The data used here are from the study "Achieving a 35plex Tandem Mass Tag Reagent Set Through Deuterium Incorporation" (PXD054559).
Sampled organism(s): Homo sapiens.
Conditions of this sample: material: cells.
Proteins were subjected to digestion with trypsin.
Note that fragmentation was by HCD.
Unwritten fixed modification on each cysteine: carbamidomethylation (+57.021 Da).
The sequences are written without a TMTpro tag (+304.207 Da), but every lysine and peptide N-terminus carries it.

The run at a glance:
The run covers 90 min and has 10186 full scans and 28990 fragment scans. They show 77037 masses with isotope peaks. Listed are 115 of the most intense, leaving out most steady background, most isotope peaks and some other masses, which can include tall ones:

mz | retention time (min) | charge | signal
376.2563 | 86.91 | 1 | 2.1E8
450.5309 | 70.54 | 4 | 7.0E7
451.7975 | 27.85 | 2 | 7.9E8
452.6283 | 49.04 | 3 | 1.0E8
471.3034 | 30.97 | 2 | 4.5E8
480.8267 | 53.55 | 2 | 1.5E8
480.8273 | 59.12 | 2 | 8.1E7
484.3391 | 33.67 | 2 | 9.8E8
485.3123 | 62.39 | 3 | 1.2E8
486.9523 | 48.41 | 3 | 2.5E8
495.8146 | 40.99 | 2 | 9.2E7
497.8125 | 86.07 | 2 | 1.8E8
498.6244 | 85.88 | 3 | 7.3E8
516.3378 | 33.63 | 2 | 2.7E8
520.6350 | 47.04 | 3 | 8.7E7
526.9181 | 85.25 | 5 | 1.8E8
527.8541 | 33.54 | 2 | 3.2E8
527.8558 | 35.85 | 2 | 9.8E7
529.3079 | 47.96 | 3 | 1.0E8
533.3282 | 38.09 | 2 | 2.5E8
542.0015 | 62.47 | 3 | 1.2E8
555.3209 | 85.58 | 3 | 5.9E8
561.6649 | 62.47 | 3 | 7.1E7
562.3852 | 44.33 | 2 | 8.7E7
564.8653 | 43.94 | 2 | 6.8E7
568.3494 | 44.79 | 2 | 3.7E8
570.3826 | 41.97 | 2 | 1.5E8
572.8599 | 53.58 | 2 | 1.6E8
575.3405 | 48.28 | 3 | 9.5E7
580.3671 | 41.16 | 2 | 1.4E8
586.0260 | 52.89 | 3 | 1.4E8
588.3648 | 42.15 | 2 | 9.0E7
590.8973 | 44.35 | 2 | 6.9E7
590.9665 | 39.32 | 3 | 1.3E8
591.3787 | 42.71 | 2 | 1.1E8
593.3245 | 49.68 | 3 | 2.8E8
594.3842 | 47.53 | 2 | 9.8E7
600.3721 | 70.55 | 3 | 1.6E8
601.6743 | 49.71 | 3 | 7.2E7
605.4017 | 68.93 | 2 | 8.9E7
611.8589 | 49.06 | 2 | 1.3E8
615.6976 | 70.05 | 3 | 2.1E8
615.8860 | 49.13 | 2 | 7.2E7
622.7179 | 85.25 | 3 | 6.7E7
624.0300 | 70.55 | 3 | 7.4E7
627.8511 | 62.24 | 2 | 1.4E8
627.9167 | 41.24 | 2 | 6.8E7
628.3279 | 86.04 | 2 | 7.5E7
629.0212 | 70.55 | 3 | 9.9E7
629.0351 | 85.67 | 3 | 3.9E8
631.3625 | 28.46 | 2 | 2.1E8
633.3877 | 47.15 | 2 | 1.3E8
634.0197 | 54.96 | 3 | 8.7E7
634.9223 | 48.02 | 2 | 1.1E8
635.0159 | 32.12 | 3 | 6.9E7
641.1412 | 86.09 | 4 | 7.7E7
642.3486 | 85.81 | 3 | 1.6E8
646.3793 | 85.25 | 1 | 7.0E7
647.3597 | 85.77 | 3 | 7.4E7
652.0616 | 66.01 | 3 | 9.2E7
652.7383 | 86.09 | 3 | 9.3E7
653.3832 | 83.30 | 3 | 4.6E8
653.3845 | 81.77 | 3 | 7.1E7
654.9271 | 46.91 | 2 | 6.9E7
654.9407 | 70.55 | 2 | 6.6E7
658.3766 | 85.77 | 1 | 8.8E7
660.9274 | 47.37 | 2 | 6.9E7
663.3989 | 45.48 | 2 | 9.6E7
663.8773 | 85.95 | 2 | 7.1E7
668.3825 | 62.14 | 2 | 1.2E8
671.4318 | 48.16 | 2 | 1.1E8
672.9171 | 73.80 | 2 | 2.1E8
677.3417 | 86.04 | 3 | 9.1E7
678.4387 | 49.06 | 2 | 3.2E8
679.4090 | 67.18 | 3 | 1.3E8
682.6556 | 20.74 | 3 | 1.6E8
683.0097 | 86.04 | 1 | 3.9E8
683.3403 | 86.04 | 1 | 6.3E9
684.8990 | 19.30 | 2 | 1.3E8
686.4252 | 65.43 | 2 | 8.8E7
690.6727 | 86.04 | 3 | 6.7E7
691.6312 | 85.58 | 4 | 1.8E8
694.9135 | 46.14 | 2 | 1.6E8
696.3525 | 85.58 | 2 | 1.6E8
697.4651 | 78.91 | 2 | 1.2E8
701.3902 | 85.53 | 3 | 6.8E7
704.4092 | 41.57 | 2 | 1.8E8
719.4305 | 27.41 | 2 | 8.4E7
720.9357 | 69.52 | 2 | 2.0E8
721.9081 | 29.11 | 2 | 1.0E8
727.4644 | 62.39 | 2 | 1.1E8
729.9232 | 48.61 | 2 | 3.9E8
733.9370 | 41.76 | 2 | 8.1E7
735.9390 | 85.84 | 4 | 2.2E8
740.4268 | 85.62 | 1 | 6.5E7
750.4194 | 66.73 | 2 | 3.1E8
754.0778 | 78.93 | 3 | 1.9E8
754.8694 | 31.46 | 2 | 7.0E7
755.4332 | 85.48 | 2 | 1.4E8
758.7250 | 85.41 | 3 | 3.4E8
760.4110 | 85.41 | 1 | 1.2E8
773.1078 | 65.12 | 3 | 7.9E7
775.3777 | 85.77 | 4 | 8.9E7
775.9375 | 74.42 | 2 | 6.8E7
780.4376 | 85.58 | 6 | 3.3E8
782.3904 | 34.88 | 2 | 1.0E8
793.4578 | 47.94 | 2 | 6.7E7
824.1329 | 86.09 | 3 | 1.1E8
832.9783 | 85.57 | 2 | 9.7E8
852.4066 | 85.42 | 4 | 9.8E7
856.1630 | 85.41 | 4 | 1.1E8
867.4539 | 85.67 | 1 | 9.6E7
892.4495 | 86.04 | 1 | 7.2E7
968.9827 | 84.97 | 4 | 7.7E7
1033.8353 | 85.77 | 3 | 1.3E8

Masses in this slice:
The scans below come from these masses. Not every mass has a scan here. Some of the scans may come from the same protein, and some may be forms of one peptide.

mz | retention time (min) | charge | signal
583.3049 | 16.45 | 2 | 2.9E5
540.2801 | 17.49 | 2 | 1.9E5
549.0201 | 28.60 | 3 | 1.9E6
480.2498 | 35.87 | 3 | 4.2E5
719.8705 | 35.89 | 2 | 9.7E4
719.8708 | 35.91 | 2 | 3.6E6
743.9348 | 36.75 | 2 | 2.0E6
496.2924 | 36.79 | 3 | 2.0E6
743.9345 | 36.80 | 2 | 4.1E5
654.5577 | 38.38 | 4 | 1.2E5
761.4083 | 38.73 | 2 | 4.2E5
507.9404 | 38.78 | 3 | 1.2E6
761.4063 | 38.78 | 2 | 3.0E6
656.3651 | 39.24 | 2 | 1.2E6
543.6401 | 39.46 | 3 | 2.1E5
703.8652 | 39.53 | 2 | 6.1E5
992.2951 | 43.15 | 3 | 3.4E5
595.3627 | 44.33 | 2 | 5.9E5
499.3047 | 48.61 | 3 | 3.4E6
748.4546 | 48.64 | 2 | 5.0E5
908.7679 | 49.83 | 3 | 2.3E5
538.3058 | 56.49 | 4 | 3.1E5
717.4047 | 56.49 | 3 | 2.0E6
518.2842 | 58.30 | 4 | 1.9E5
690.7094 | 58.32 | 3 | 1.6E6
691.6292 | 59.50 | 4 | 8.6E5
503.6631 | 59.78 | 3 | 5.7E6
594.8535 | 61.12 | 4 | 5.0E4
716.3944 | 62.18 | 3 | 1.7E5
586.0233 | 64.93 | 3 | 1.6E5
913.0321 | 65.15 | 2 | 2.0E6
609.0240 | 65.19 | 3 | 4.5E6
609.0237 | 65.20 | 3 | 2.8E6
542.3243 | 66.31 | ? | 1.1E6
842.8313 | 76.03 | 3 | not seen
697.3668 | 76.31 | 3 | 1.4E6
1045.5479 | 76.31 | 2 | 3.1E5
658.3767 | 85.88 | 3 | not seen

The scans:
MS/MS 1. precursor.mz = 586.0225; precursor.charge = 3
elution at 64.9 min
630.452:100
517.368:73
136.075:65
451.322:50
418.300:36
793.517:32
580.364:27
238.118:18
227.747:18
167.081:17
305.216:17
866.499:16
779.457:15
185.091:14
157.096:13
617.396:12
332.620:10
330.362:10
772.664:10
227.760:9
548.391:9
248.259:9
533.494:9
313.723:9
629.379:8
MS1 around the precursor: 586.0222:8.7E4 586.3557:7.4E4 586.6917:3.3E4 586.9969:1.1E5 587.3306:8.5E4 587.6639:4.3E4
ID: LVLYPSAQEK
Match probability: 0.99
Ions assigned: 451.322 y1, 580.364 y2, 779.457 y4, 866.499 y5, 418.300 b1, 517.368 b2, 630.452 b3, 793.517 b4, 157.096 int PS-CO, 167.081 int PS-H2O, 185.091 int PS, 136.075 imm Y, 305.216 intact tag

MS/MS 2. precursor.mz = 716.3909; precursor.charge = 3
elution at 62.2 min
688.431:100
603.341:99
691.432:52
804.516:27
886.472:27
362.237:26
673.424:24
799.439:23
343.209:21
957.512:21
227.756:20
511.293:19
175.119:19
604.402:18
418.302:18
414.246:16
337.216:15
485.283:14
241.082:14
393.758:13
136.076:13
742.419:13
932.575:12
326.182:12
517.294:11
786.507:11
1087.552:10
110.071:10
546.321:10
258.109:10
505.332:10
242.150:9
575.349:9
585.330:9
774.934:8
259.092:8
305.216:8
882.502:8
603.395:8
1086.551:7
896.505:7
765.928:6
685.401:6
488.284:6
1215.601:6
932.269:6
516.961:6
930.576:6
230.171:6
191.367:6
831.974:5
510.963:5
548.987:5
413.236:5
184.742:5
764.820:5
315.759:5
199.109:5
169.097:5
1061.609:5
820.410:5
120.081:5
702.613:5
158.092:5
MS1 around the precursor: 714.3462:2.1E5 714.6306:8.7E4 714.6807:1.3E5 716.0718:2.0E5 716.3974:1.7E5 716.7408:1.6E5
ID: ISVSLQEEASGGSLAAPAR
Match probability: 0.99
Ions assigned: 175.119 y1, 343.209 y3, 414.246 y4, 485.283 y5, 685.401 y7, 742.419 y8, 799.439 y9, 886.472 y10, 957.512 y11, 1086.551 y12, 1215.601 y13, 418.302 b1, 505.332 b2, 604.402 b3, 691.432 b4, 804.516 b5, 932.575 b6, 1061.609 b7, 158.092 y1-NH3, 326.182 y3-NH3, 673.424 b4-H2O, 786.507 b5-H2O, 305.216 intact tag

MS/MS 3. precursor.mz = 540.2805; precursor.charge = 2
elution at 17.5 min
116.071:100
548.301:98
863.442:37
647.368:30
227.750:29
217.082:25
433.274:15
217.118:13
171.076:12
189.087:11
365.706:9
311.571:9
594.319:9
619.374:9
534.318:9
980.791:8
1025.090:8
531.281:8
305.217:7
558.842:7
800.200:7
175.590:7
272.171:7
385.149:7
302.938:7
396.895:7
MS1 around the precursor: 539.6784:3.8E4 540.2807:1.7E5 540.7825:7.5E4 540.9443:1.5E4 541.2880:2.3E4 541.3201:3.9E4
ID: QDVTDTP
Match probability: 0.98
Ions assigned: 116.071 y1, 217.118 y2, 433.274 b1, 548.301 b2, 647.368 b3, 863.442 b5, 619.374 a3, 531.281 prec-H2O^2, 189.087 int TD-CO, 217.082 int TD, 305.217 intact tag

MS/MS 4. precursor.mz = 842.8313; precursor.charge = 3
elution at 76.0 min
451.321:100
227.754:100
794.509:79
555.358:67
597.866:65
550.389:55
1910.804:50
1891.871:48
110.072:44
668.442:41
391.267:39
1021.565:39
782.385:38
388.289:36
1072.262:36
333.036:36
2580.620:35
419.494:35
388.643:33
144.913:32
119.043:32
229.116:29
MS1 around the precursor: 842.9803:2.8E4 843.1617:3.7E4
ID: LHIIEVGQPAAGNQPFVK
Match probability: 0.90
Ions assigned: 451.321 y1, 550.389 y2, 794.509 y4, 555.358 b2, 668.442 b3, 391.267 b4^2, 597.866 b8^2, 110.072 imm H

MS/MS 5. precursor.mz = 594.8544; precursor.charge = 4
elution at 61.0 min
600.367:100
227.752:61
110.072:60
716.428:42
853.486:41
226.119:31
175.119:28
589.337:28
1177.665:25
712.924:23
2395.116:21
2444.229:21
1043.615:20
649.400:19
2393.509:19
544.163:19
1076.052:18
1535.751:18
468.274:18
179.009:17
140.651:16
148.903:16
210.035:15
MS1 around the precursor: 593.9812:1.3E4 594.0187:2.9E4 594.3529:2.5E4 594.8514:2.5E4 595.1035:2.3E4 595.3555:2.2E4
ID: KFLSDPQVHTVLVER
Match probability: 0.90
Ions assigned: 175.119 y1, 716.428 y6, 853.486 y7, 1177.665 y10, 589.337 y10^2, 600.367 b5^2, 712.924 b7^2, 226.119 int PQ, 110.072 imm H

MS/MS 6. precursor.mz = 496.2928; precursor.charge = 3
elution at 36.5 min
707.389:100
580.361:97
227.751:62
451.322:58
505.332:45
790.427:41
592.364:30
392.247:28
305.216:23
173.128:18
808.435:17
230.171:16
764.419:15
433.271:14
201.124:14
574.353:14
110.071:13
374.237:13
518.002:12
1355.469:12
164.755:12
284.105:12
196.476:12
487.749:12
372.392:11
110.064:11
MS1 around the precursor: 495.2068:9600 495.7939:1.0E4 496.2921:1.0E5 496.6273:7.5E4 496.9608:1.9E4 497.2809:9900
ID: SLSDTVEK
Match probability: 0.99
Ions assigned: 451.322 y1, 580.361 y2, 392.247 b1, 505.332 b2, 592.364 b3, 707.389 b4, 808.435 b5, 574.353 b3-H2O, 790.427 b5-H2O, 173.128 int LS-CO, 201.124 int LS, 305.216 intact tag

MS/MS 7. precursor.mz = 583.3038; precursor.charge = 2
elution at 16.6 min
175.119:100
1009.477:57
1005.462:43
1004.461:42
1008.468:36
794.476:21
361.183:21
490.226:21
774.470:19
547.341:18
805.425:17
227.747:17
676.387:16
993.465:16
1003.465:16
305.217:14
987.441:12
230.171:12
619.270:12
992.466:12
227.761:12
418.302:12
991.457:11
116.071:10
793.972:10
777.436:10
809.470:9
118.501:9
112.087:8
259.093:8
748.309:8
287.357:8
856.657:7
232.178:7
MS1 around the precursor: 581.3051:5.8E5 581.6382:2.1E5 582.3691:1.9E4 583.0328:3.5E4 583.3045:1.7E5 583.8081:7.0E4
ID: LEEEADR
Match probability: 0.98
Ions assigned: 175.119 y1, 361.183 y3, 490.226 y4, 619.270 y5, 748.309 y6, 418.302 b1, 547.341 b2, 676.387 b3, 805.425 b4, 777.436 a4, 112.087 imm R-NH3, 305.217 intact tag

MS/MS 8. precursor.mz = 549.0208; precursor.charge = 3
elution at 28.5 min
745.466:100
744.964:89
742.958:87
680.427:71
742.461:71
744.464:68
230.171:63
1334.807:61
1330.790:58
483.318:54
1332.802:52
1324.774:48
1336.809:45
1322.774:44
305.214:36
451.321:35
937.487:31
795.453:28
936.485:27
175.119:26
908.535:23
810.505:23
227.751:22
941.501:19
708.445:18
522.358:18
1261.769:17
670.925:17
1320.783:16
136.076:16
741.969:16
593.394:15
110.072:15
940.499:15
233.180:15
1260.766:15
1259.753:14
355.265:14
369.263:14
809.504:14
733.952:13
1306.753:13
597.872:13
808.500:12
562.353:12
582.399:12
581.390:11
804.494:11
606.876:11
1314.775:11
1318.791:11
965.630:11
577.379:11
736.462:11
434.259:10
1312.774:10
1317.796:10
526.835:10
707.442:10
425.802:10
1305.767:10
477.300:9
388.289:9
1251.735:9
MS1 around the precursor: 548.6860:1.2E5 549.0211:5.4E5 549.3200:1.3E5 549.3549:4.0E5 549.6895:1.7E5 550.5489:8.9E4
ID: KLDSAAK
Match probability: 0.99
Ions assigned: 451.321 y1, 522.358 y2, 593.394 y3, 680.427 y4, 795.453 y5, 908.535 y6, 369.263 b1^2, 425.802 b2^2, 965.630 b3, 483.318 b3^2, 526.835 b4^2, 562.353 b5^2, 597.872 b6^2, 305.214 intact tag

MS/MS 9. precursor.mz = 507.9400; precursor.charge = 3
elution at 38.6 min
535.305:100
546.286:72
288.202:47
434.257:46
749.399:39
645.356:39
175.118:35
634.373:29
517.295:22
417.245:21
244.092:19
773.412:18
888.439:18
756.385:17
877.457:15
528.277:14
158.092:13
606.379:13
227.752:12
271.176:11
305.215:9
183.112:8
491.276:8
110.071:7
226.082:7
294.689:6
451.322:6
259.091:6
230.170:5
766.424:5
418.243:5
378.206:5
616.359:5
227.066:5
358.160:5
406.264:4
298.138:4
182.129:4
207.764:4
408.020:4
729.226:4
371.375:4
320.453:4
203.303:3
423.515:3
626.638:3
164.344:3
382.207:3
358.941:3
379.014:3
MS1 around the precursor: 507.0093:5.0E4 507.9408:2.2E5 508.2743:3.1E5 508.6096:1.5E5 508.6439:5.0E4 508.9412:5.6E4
ID: ETVDQVEELR
Match probability: 0.99
Ions assigned: 175.118 y1, 288.202 y2, 417.245 y3, 546.286 y4, 645.356 y5, 773.412 y6, 888.439 y7, 434.257 b1, 535.305 b2, 634.373 b3, 749.399 b4, 877.457 b5, 158.092 y1-NH3, 271.176 y2-NH3, 528.277 y4-H2O, 756.385 y6-NH3, 378.206 y6-H2O^2, 517.295 b2-H2O, 616.359 b3-H2O, 406.264 a1, 606.379 a3, 244.092 int DQ, 259.091 int EE, 358.160 int VEE, 305.215 intact tag

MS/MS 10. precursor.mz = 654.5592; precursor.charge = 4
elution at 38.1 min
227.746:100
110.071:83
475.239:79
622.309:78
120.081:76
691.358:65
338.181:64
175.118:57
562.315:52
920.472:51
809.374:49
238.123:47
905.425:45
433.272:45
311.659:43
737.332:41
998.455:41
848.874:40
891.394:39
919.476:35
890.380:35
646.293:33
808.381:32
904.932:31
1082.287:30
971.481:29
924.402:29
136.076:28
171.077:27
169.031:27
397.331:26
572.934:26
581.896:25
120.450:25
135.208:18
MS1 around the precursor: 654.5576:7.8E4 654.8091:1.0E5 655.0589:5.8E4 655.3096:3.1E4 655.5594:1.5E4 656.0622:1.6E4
ID: QEEIDYRPDGGAGDADFHYR
Match probability: 0.99
Ions assigned: 175.118 y1, 338.181 y2, 475.239 y3, 238.123 y3^2, 622.309 y4, 311.659 y4^2, 737.332 y5, 808.381 y6, 848.874 y15^2, 433.272 b1, 562.315 b2, 691.358 b3, 919.476 b5, 110.071 imm H, 120.081 imm F, 136.076 imm Y

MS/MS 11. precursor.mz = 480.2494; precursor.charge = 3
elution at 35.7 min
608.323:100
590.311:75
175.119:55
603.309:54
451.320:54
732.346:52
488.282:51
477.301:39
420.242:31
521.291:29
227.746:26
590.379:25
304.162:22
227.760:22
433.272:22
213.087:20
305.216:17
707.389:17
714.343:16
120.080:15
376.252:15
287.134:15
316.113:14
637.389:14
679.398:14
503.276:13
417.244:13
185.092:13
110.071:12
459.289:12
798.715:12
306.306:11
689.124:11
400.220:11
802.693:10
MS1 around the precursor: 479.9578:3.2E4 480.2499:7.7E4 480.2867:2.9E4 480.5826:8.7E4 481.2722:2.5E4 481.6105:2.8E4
ID: DTSVEDALER
Match probability: 0.99
Ions assigned: 175.119 y1, 304.162 y2, 417.244 y3, 488.282 y4, 603.309 y5, 732.346 y6, 420.242 b1, 521.291 b2, 608.323 b3, 707.389 b4, 287.134 y2-NH3, 400.220 y3-NH3, 714.343 y6-H2O, 503.276 b2-H2O, 590.311 b3-H2O, 679.398 a4, 316.113 int EDA, 305.216 intact tag

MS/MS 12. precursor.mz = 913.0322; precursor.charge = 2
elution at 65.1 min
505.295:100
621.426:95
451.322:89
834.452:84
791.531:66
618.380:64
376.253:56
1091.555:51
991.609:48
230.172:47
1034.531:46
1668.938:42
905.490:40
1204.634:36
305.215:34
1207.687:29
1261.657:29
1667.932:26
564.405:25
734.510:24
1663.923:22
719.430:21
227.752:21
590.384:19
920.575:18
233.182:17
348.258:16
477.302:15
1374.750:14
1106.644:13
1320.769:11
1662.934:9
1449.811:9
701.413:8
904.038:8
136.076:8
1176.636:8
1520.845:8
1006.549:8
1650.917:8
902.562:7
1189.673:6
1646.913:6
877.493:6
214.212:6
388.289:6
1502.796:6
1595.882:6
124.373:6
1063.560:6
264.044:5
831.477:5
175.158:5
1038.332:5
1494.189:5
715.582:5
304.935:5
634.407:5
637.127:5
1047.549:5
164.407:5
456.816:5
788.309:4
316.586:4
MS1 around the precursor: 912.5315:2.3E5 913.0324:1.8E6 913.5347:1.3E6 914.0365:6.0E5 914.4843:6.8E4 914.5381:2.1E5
ID: AEITDAEGLGLK
Match probability: 0.99
Ions assigned: 451.322 y1, 564.405 y2, 621.426 y3, 734.510 y4, 791.531 y5, 920.575 y6, 991.609 y7, 1106.644 y8, 1207.687 y9, 1320.769 y10, 1449.811 y11, 376.253 b1, 505.295 b2, 618.380 b3, 719.430 b4, 834.452 b5, 905.490 b6, 1034.531 b7, 1091.555 b8, 1204.634 b9, 1261.657 b10, 1374.750 b11, 902.562 y6-H2O, 1189.673 y9-H2O, 701.413 b4-H2O, 348.258 a1, 477.302 a2, 590.384 a3, 877.493 a6, 1063.560 a8, 1176.636 a9, 305.215 intact tag

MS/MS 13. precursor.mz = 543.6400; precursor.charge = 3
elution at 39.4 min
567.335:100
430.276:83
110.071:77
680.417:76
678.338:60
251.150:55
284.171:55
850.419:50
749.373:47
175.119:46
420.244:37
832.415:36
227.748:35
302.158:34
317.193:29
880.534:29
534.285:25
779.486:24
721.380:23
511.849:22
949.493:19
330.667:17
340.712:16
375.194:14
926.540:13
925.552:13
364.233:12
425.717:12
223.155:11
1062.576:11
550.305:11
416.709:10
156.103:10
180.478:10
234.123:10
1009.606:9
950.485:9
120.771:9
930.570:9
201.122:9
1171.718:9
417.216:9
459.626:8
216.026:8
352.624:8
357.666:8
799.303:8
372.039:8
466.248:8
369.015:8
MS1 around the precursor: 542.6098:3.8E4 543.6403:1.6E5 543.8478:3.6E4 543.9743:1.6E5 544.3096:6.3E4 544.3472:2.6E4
ID: DNSGATVLHLAAR
Match probability: 0.99
Ions assigned: 175.119 y1, 317.193 y3, 430.276 y4, 567.335 y5, 284.171 y5^2, 680.417 y6, 340.712 y6^2, 779.486 y7, 880.534 y8, 420.244 b1, 534.285 b2, 678.338 b4, 749.373 b5, 850.419 b6, 949.493 b7, 1062.576 b8, 550.305 y5-NH3, 832.415 b6-H2O, 721.380 a5, 201.122 int TV, 223.155 int LH-CO, 251.150 int LH, 364.233 int LHL, 110.071 imm H

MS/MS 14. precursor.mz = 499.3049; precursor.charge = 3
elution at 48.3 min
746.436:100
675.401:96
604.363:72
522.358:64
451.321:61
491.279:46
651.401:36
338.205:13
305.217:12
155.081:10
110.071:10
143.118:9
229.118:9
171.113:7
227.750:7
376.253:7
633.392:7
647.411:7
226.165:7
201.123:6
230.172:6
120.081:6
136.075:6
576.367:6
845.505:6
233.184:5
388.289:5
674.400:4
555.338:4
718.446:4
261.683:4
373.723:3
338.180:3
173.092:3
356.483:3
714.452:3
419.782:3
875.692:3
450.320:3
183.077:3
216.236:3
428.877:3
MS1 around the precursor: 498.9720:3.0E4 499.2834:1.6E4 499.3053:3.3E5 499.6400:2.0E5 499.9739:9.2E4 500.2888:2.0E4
ID: ADLAAVEAK
Match probability: 0.99
Ions assigned: 451.321 y1, 226.165 y1^2, 522.358 y2, 261.683 y2^2, 651.401 y3, 376.253 b1, 491.279 b2, 604.363 b3, 675.401 b4, 746.436 b5, 845.505 b6, 633.392 y3-H2O, 576.367 a3, 718.446 a5, 143.118 int AV-CO, 171.113 int AV, 201.123 int DL-CO, 229.118 int DL, 305.217 intact tag

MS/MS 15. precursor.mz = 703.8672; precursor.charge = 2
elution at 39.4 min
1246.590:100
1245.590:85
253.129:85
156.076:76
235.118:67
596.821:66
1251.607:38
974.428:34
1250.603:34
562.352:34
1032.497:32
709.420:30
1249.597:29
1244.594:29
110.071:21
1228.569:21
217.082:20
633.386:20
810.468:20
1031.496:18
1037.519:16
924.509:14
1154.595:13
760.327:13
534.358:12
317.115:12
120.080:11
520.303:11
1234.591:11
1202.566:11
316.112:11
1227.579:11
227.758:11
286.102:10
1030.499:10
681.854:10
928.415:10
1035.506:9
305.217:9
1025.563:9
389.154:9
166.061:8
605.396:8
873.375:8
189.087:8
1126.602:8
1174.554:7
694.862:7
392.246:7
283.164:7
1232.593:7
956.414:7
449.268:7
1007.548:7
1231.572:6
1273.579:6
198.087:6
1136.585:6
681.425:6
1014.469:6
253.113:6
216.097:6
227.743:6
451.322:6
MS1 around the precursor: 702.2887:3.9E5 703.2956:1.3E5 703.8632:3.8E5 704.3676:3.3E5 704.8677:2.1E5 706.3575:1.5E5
ID: SGLFTNTEPH
Match probability: 0.99
Ions assigned: 156.076 y1, 253.129 y2, 392.246 b1, 449.268 b2, 562.352 b3, 709.420 b4, 810.468 b5, 924.509 b6, 1025.563 b7, 1154.595 b8, 235.118 y2-H2O, 1007.548 b7-H2O, 1136.585 b8-H2O, 534.358 a3, 681.425 a4, 1126.602 a8, 694.862 prec-H2O^2, 110.071 imm H, 120.080 imm F, 305.217 intact tag

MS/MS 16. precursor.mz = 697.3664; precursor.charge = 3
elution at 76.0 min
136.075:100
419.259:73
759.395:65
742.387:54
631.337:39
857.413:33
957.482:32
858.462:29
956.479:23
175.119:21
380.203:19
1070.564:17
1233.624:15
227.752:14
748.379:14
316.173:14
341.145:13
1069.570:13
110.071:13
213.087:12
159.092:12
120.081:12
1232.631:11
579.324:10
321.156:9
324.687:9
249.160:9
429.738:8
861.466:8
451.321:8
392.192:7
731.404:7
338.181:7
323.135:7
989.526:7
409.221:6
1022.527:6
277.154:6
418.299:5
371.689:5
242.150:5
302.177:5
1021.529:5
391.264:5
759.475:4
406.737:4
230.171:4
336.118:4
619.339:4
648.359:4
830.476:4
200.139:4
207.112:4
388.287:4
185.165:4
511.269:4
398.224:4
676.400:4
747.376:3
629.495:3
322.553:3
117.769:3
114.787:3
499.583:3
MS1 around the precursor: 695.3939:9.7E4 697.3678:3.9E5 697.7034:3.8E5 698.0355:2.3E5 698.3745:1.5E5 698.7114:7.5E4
ID: NPDQVYLVDYGLAYR
Match probability: 0.99
Ions assigned: 175.119 y1, 338.181 y2, 409.221 y3, 579.324 y5, 742.387 y6, 857.413 y7, 956.479 y8, 1069.570 y9, 1232.631 y10, 419.259 b1, 631.337 b3, 759.395 b4, 858.462 b5, 1021.529 b6, 321.156 y2-NH3, 392.192 y3-NH3, 391.264 a1, 731.404 a4, 213.087 int PD, 242.150 int GLA, 249.160 int YL-CO, 277.154 int YL, 336.118 int DYG, 341.145 int PDQ, 136.075 imm Y, 1233.624 y10 iso1

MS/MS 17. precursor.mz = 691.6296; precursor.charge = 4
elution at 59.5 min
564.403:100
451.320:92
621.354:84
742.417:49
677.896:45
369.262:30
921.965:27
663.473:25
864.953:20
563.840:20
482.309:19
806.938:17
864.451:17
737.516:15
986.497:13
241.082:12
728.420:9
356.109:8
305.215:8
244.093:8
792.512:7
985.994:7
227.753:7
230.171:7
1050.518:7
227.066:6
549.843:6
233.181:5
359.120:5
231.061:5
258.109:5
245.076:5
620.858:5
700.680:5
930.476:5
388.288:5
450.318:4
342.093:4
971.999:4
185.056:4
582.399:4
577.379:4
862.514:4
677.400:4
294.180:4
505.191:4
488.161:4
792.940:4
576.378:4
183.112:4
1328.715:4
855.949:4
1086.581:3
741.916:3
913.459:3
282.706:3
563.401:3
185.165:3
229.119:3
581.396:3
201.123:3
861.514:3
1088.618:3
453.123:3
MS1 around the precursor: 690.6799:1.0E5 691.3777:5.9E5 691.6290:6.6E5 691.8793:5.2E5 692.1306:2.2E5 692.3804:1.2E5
ID: KPEYDLEEDDQEVLK picked at isotope +1
Match probability: 0.99
Ions assigned: 451.320 y1, 564.403 y2, 282.706 y2^2, 663.473 y3, 792.512 y4, 737.516 b1, 369.262 b1^2, 482.309 b3^2, 563.840 b4^2, 621.354 b5^2, 677.896 b6^2, 742.417 b7^2, 806.938 b8^2, 864.451 b9^2, 921.965 b10^2, 985.994 b11^2, 1050.518 b12^2, 913.459 b10-NH3^2, 201.123 int DL-CO, 227.066 int ED-H2O, 229.119 int DL, 231.061 int DD, 244.093 int DQ, 245.076 int ED, 258.109 int QE, 359.120 int DDQ, 488.161 int EDDQ, 505.191 int PEYD, 305.215 intact tag, 864.953 b9^2 iso1, 986.497 b11^2 iso1

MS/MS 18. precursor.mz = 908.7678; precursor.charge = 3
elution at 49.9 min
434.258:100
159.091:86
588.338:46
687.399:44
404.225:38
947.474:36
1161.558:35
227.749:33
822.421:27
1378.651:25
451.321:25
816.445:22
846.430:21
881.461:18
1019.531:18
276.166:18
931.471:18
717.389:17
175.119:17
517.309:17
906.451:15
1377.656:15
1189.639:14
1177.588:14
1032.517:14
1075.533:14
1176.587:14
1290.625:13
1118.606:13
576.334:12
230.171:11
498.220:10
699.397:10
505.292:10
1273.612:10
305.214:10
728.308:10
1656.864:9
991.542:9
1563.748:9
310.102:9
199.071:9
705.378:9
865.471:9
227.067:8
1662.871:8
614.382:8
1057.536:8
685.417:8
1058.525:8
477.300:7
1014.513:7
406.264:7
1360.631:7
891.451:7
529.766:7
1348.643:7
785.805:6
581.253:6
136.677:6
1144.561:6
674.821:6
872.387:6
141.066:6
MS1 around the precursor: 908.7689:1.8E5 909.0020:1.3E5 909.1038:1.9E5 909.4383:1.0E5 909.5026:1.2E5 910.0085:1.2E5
ID: EPGVEDTEWSNTQTEEAIQTR
Match probability: 0.99
Ions assigned: 175.119 y1, 276.166 y2, 404.225 y3, 517.309 y4, 717.389 y6, 846.430 y7, 947.474 y8, 1075.533 y9, 1176.587 y10, 1290.625 y11, 1377.656 y12, 1563.748 y13, 434.258 b1, 687.399 b4, 816.445 b5, 931.471 b6, 1032.517 b7, 1161.558 b8, 1057.536 y9-H2O, 1273.612 y11-NH3, 1360.631 y12-NH3, 1014.513 b7-H2O, 406.264 a1, 498.220 int PGVED, 159.091 imm W, 305.214 intact tag, 1177.588 y10 iso1

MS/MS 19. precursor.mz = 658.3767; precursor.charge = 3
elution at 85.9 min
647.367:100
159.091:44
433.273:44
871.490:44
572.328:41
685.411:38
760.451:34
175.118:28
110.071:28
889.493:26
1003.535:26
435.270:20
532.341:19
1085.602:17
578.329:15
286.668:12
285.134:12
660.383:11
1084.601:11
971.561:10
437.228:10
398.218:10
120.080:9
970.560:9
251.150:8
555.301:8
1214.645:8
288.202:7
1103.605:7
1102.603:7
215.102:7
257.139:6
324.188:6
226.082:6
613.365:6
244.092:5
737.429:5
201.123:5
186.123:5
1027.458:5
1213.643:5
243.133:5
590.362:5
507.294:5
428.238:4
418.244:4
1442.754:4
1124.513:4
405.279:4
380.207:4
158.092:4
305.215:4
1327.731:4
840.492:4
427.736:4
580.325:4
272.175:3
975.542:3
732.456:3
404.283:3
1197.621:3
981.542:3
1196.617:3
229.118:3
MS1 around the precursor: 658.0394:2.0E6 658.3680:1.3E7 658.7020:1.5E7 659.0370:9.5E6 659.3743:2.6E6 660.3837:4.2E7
ID: QVDLENVWLHFIR
Match probability: 0.90
Ions assigned: 175.118 y1, 288.202 y2, 435.270 y3, 572.328 y4, 286.668 y4^2, 685.411 y5, 871.490 y6, 970.560 y7, 1084.601 y8, 1213.643 y9, 433.273 b1, 532.341 b2, 647.367 b3, 760.451 b4, 889.493 b5, 1003.535 b6, 1102.603 b7, 158.092 y1-NH3, 418.244 y3-NH3, 555.301 y4-NH3, 427.736 y6-NH3^2, 1196.617 y9-NH3, 405.279 a1, 732.456 a4, 975.542 a6, 201.123 int DL-CO, 215.102 int VD, 226.082 int EN-H2O, 229.118 int DL, 243.133 int LE, 244.092 int EN, 251.150 int LH, 257.139 int HF-CO, 285.134 int HF, 398.218 int LHF, 437.228 int WLH, 110.071 imm H, 120.080 imm F, 159.091 imm W, 305.215 intact tag, 971.561 y7 iso1, 1103.605 b7 iso1, 1197.621 y9-NH3 iso1

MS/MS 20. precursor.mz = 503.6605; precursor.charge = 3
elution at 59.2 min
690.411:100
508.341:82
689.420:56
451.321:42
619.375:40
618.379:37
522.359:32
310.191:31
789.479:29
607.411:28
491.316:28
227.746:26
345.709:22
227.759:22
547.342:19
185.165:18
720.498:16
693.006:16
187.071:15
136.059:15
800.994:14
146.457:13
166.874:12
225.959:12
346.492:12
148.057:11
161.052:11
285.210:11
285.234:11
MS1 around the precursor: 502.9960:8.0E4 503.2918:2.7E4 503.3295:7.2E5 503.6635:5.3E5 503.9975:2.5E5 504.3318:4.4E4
ID: SVQAVLVGK
Match probability: 0.99
Ions assigned: 451.321 y1, 508.341 y2, 607.411 y3, 720.498 y4, 491.316 b2, 619.375 b3, 690.411 b4, 789.479 b5

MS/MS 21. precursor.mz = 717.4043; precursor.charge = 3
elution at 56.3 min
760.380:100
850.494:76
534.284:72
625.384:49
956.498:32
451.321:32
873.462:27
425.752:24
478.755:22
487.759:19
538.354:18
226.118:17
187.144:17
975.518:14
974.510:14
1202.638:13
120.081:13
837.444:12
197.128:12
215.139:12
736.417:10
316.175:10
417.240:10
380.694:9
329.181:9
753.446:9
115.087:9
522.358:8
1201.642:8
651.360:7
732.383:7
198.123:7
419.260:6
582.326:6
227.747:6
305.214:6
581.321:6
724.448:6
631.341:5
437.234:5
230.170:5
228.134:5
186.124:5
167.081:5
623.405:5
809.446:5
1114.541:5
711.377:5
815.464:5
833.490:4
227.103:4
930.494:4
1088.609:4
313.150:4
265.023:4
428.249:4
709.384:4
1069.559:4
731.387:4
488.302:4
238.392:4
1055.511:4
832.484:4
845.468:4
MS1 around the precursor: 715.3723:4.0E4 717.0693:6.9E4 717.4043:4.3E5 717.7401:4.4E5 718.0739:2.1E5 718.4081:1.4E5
ID: NDPEITINVPQSSK
Match probability: 0.99
Ions assigned: 451.321 y1, 538.354 y2, 625.384 y3, 753.446 y4, 850.494 y5, 425.752 y5^2, 419.260 b1, 534.284 b2, 631.341 b3, 760.380 b4, 873.462 b5, 974.510 b6, 1201.642 b8, 736.417 y4-NH3, 832.484 y5-H2O, 417.240 y5-NH3^2, 956.498 b6-H2O, 732.383 a4, 845.468 a5, 187.144 int IT-CO, 197.128 int VP, 198.123 int PQ-CO, 215.139 int IT, 226.118 int PQ, 227.103 int PE, 228.134 int IN, 313.150 int PQS, 329.181 int TIN, 428.249 int TINV, 305.214 intact tag, 975.518 b6 iso1

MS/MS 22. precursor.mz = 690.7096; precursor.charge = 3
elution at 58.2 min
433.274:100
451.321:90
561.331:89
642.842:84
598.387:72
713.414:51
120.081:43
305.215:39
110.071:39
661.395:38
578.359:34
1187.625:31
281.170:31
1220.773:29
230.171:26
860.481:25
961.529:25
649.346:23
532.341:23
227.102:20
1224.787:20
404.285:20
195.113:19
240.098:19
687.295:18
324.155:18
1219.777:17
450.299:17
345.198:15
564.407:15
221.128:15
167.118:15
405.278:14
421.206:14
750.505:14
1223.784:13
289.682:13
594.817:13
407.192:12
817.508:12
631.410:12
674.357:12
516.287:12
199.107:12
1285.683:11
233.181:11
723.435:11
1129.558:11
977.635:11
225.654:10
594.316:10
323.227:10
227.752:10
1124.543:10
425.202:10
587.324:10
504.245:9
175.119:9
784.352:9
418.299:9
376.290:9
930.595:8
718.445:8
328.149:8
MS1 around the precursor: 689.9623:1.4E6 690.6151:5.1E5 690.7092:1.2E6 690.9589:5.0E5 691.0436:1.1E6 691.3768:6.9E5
ID: QQQPPPETFDFK
Match probability: 0.99
Ions assigned: 451.321 y1, 598.387 y2, 713.414 y3, 860.481 y4, 961.529 y5, 1187.625 y7, 594.316 y7^2, 642.842 y8^2, 433.274 b1, 561.331 b2, 405.278 a1, 661.395 a3, 167.118 int PP-CO, 195.113 int PP, 199.107 int PE-CO, 227.102 int PE, 324.155 int PPE, 328.149 int PET, 421.206 int PPPE, 425.202 int PPET, 687.295 int PPETFD, 120.081 imm F, 305.215 intact tag, 594.817 y7^2 iso1

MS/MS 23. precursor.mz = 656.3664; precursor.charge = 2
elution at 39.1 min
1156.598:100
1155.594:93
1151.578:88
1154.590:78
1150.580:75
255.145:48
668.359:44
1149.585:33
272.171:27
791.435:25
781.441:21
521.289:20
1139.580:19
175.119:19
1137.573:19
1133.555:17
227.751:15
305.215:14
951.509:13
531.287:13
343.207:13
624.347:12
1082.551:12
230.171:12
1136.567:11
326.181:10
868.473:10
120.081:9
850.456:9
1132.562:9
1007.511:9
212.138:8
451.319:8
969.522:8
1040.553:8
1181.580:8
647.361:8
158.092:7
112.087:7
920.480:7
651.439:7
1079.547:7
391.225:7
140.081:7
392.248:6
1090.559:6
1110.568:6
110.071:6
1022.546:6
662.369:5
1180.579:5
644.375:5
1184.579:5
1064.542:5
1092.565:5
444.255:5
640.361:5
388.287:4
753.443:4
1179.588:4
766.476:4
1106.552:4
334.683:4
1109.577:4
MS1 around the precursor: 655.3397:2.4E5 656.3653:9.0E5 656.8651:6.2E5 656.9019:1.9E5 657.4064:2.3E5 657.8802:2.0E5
ID: SEFLSTAPR
Match probability: 0.99
Ions assigned: 175.119 y1, 272.171 y2, 343.207 y3, 444.255 y4, 531.287 y5, 644.375 y6, 791.435 y7, 920.480 y8, 392.248 b1, 521.289 b2, 668.359 b3, 781.441 b4, 868.473 b5, 969.522 b6, 1040.553 b7, 158.092 y1-NH3, 255.145 y2-NH3, 326.181 y3-NH3, 850.456 b5-H2O, 951.509 b6-H2O, 1022.546 b7-H2O, 640.361 a3, 753.443 a4, 647.361 prec-H2O^2, 112.087 imm R-NH3, 120.081 imm F, 305.215 intact tag

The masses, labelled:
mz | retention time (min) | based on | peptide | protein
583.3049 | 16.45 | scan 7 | LEEEADR | CUL4B
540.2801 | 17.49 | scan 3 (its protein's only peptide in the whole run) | QDVTDTP | PDCD2 (rests on one peptide)
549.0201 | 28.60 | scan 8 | KLDSAAK | DCTN1
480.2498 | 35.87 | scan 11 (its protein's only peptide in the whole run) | DTSVEDALER | MRPL24 (rests on one peptide)
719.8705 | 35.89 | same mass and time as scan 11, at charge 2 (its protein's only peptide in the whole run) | DTSVEDALER | MRPL24 (rests on one peptide)
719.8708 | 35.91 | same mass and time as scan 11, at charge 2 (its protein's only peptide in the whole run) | DTSVEDALER | MRPL24 (rests on one peptide)
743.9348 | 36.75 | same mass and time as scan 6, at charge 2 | SLSDTVEK | DCTN1
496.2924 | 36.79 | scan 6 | SLSDTVEK | DCTN1
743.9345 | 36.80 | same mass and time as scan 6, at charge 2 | SLSDTVEK | DCTN1
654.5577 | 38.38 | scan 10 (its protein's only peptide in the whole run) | QEEIDYRPDGGAGDADFHYR | CLCC1 (rests on one peptide)
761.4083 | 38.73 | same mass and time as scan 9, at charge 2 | ETVDQVEELR | DYNC1H1
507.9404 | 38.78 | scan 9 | ETVDQVEELR | DYNC1H1
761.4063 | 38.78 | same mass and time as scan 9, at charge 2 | ETVDQVEELR | DYNC1H1
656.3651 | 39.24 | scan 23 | SEFLSTAPR | ORC2
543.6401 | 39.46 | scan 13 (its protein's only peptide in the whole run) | DNSGATVLHLAAR | ESPN (rests on one peptide)
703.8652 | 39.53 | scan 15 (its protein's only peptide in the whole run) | SGLFTNTEPH | NUP107 (rests on one peptide)
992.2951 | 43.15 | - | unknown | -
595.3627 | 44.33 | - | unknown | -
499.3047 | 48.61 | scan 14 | ADLAAVEAK | DYNC1H1
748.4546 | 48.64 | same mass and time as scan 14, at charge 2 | ADLAAVEAK | DYNC1H1
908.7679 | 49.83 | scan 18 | EPGVEDTEWSNTQTEEAIQTR | VRK1
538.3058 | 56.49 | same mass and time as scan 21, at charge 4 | NDPEITINVPQSSK | ORC2
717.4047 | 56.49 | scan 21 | NDPEITINVPQSSK | ORC2
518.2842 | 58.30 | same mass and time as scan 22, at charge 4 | QQQPPPETFDFK | DCTN1
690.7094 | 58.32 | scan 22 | QQQPPPETFDFK | DCTN1
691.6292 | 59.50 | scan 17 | KPEYDLEEDDQEVLK picked at isotope +1 | ORC2
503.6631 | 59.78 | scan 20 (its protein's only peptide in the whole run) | SVQAVLVGK | MYCBP2 (rests on one peptide)
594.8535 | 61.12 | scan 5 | KFLSDPQVHTVLVER | DYNC1H1
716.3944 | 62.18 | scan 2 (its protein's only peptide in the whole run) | ISVSLQEEASGGSLAAPAR | PNPLA6 (rests on one peptide)
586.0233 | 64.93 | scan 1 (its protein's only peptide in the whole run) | LVLYPSAQEK | PDE12 (rests on one peptide)
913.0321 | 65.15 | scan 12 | AEITDAEGLGLK | DCTN1
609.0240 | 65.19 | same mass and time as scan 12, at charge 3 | AEITDAEGLGLK | DCTN1
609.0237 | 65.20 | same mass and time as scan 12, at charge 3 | AEITDAEGLGLK | DCTN1
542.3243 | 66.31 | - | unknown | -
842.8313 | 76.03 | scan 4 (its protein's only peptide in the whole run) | LHIIEVGQPAAGNQPFVK | CLTCL1 (rests on one peptide)
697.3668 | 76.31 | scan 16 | NPDQVYLVDYGLAYR | VRK1
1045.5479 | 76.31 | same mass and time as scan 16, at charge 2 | NPDQVYLVDYGLAYR | VRK1
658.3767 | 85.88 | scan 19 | QVDLENVWLHFIR | PLOD2

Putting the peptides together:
- Scans 5, 9 and 14: 3 peptides of Cytoplasmic dynein 1 heavy chain 1 (DYNC1H1, Q14204). These scans cover residues 67-81, 3210-3219 and 3463-3471 of its 4646 residues.
- Scans 6, 8, 12 and 22: 4 peptides of Dynactin subunit 1 (DCTN1, Q14203). These scans cover residues 545-556, 933-944, 979-985 and 1194-1201 of its 1278 residues.
- Scans 16 and 18: 2 peptides of Serine/threonine-protein kinase VRK1 (VRK1, Q99986). These scans cover residues 189-203 and 367-387 of its 396 residues.
- Scans 17, 21 and 23: 3 peptides of Origin recognition complex subunit 2 (ORC2, Q13416). These scans cover residues 52-66, 127-140 and 156-164 of its 577 residues.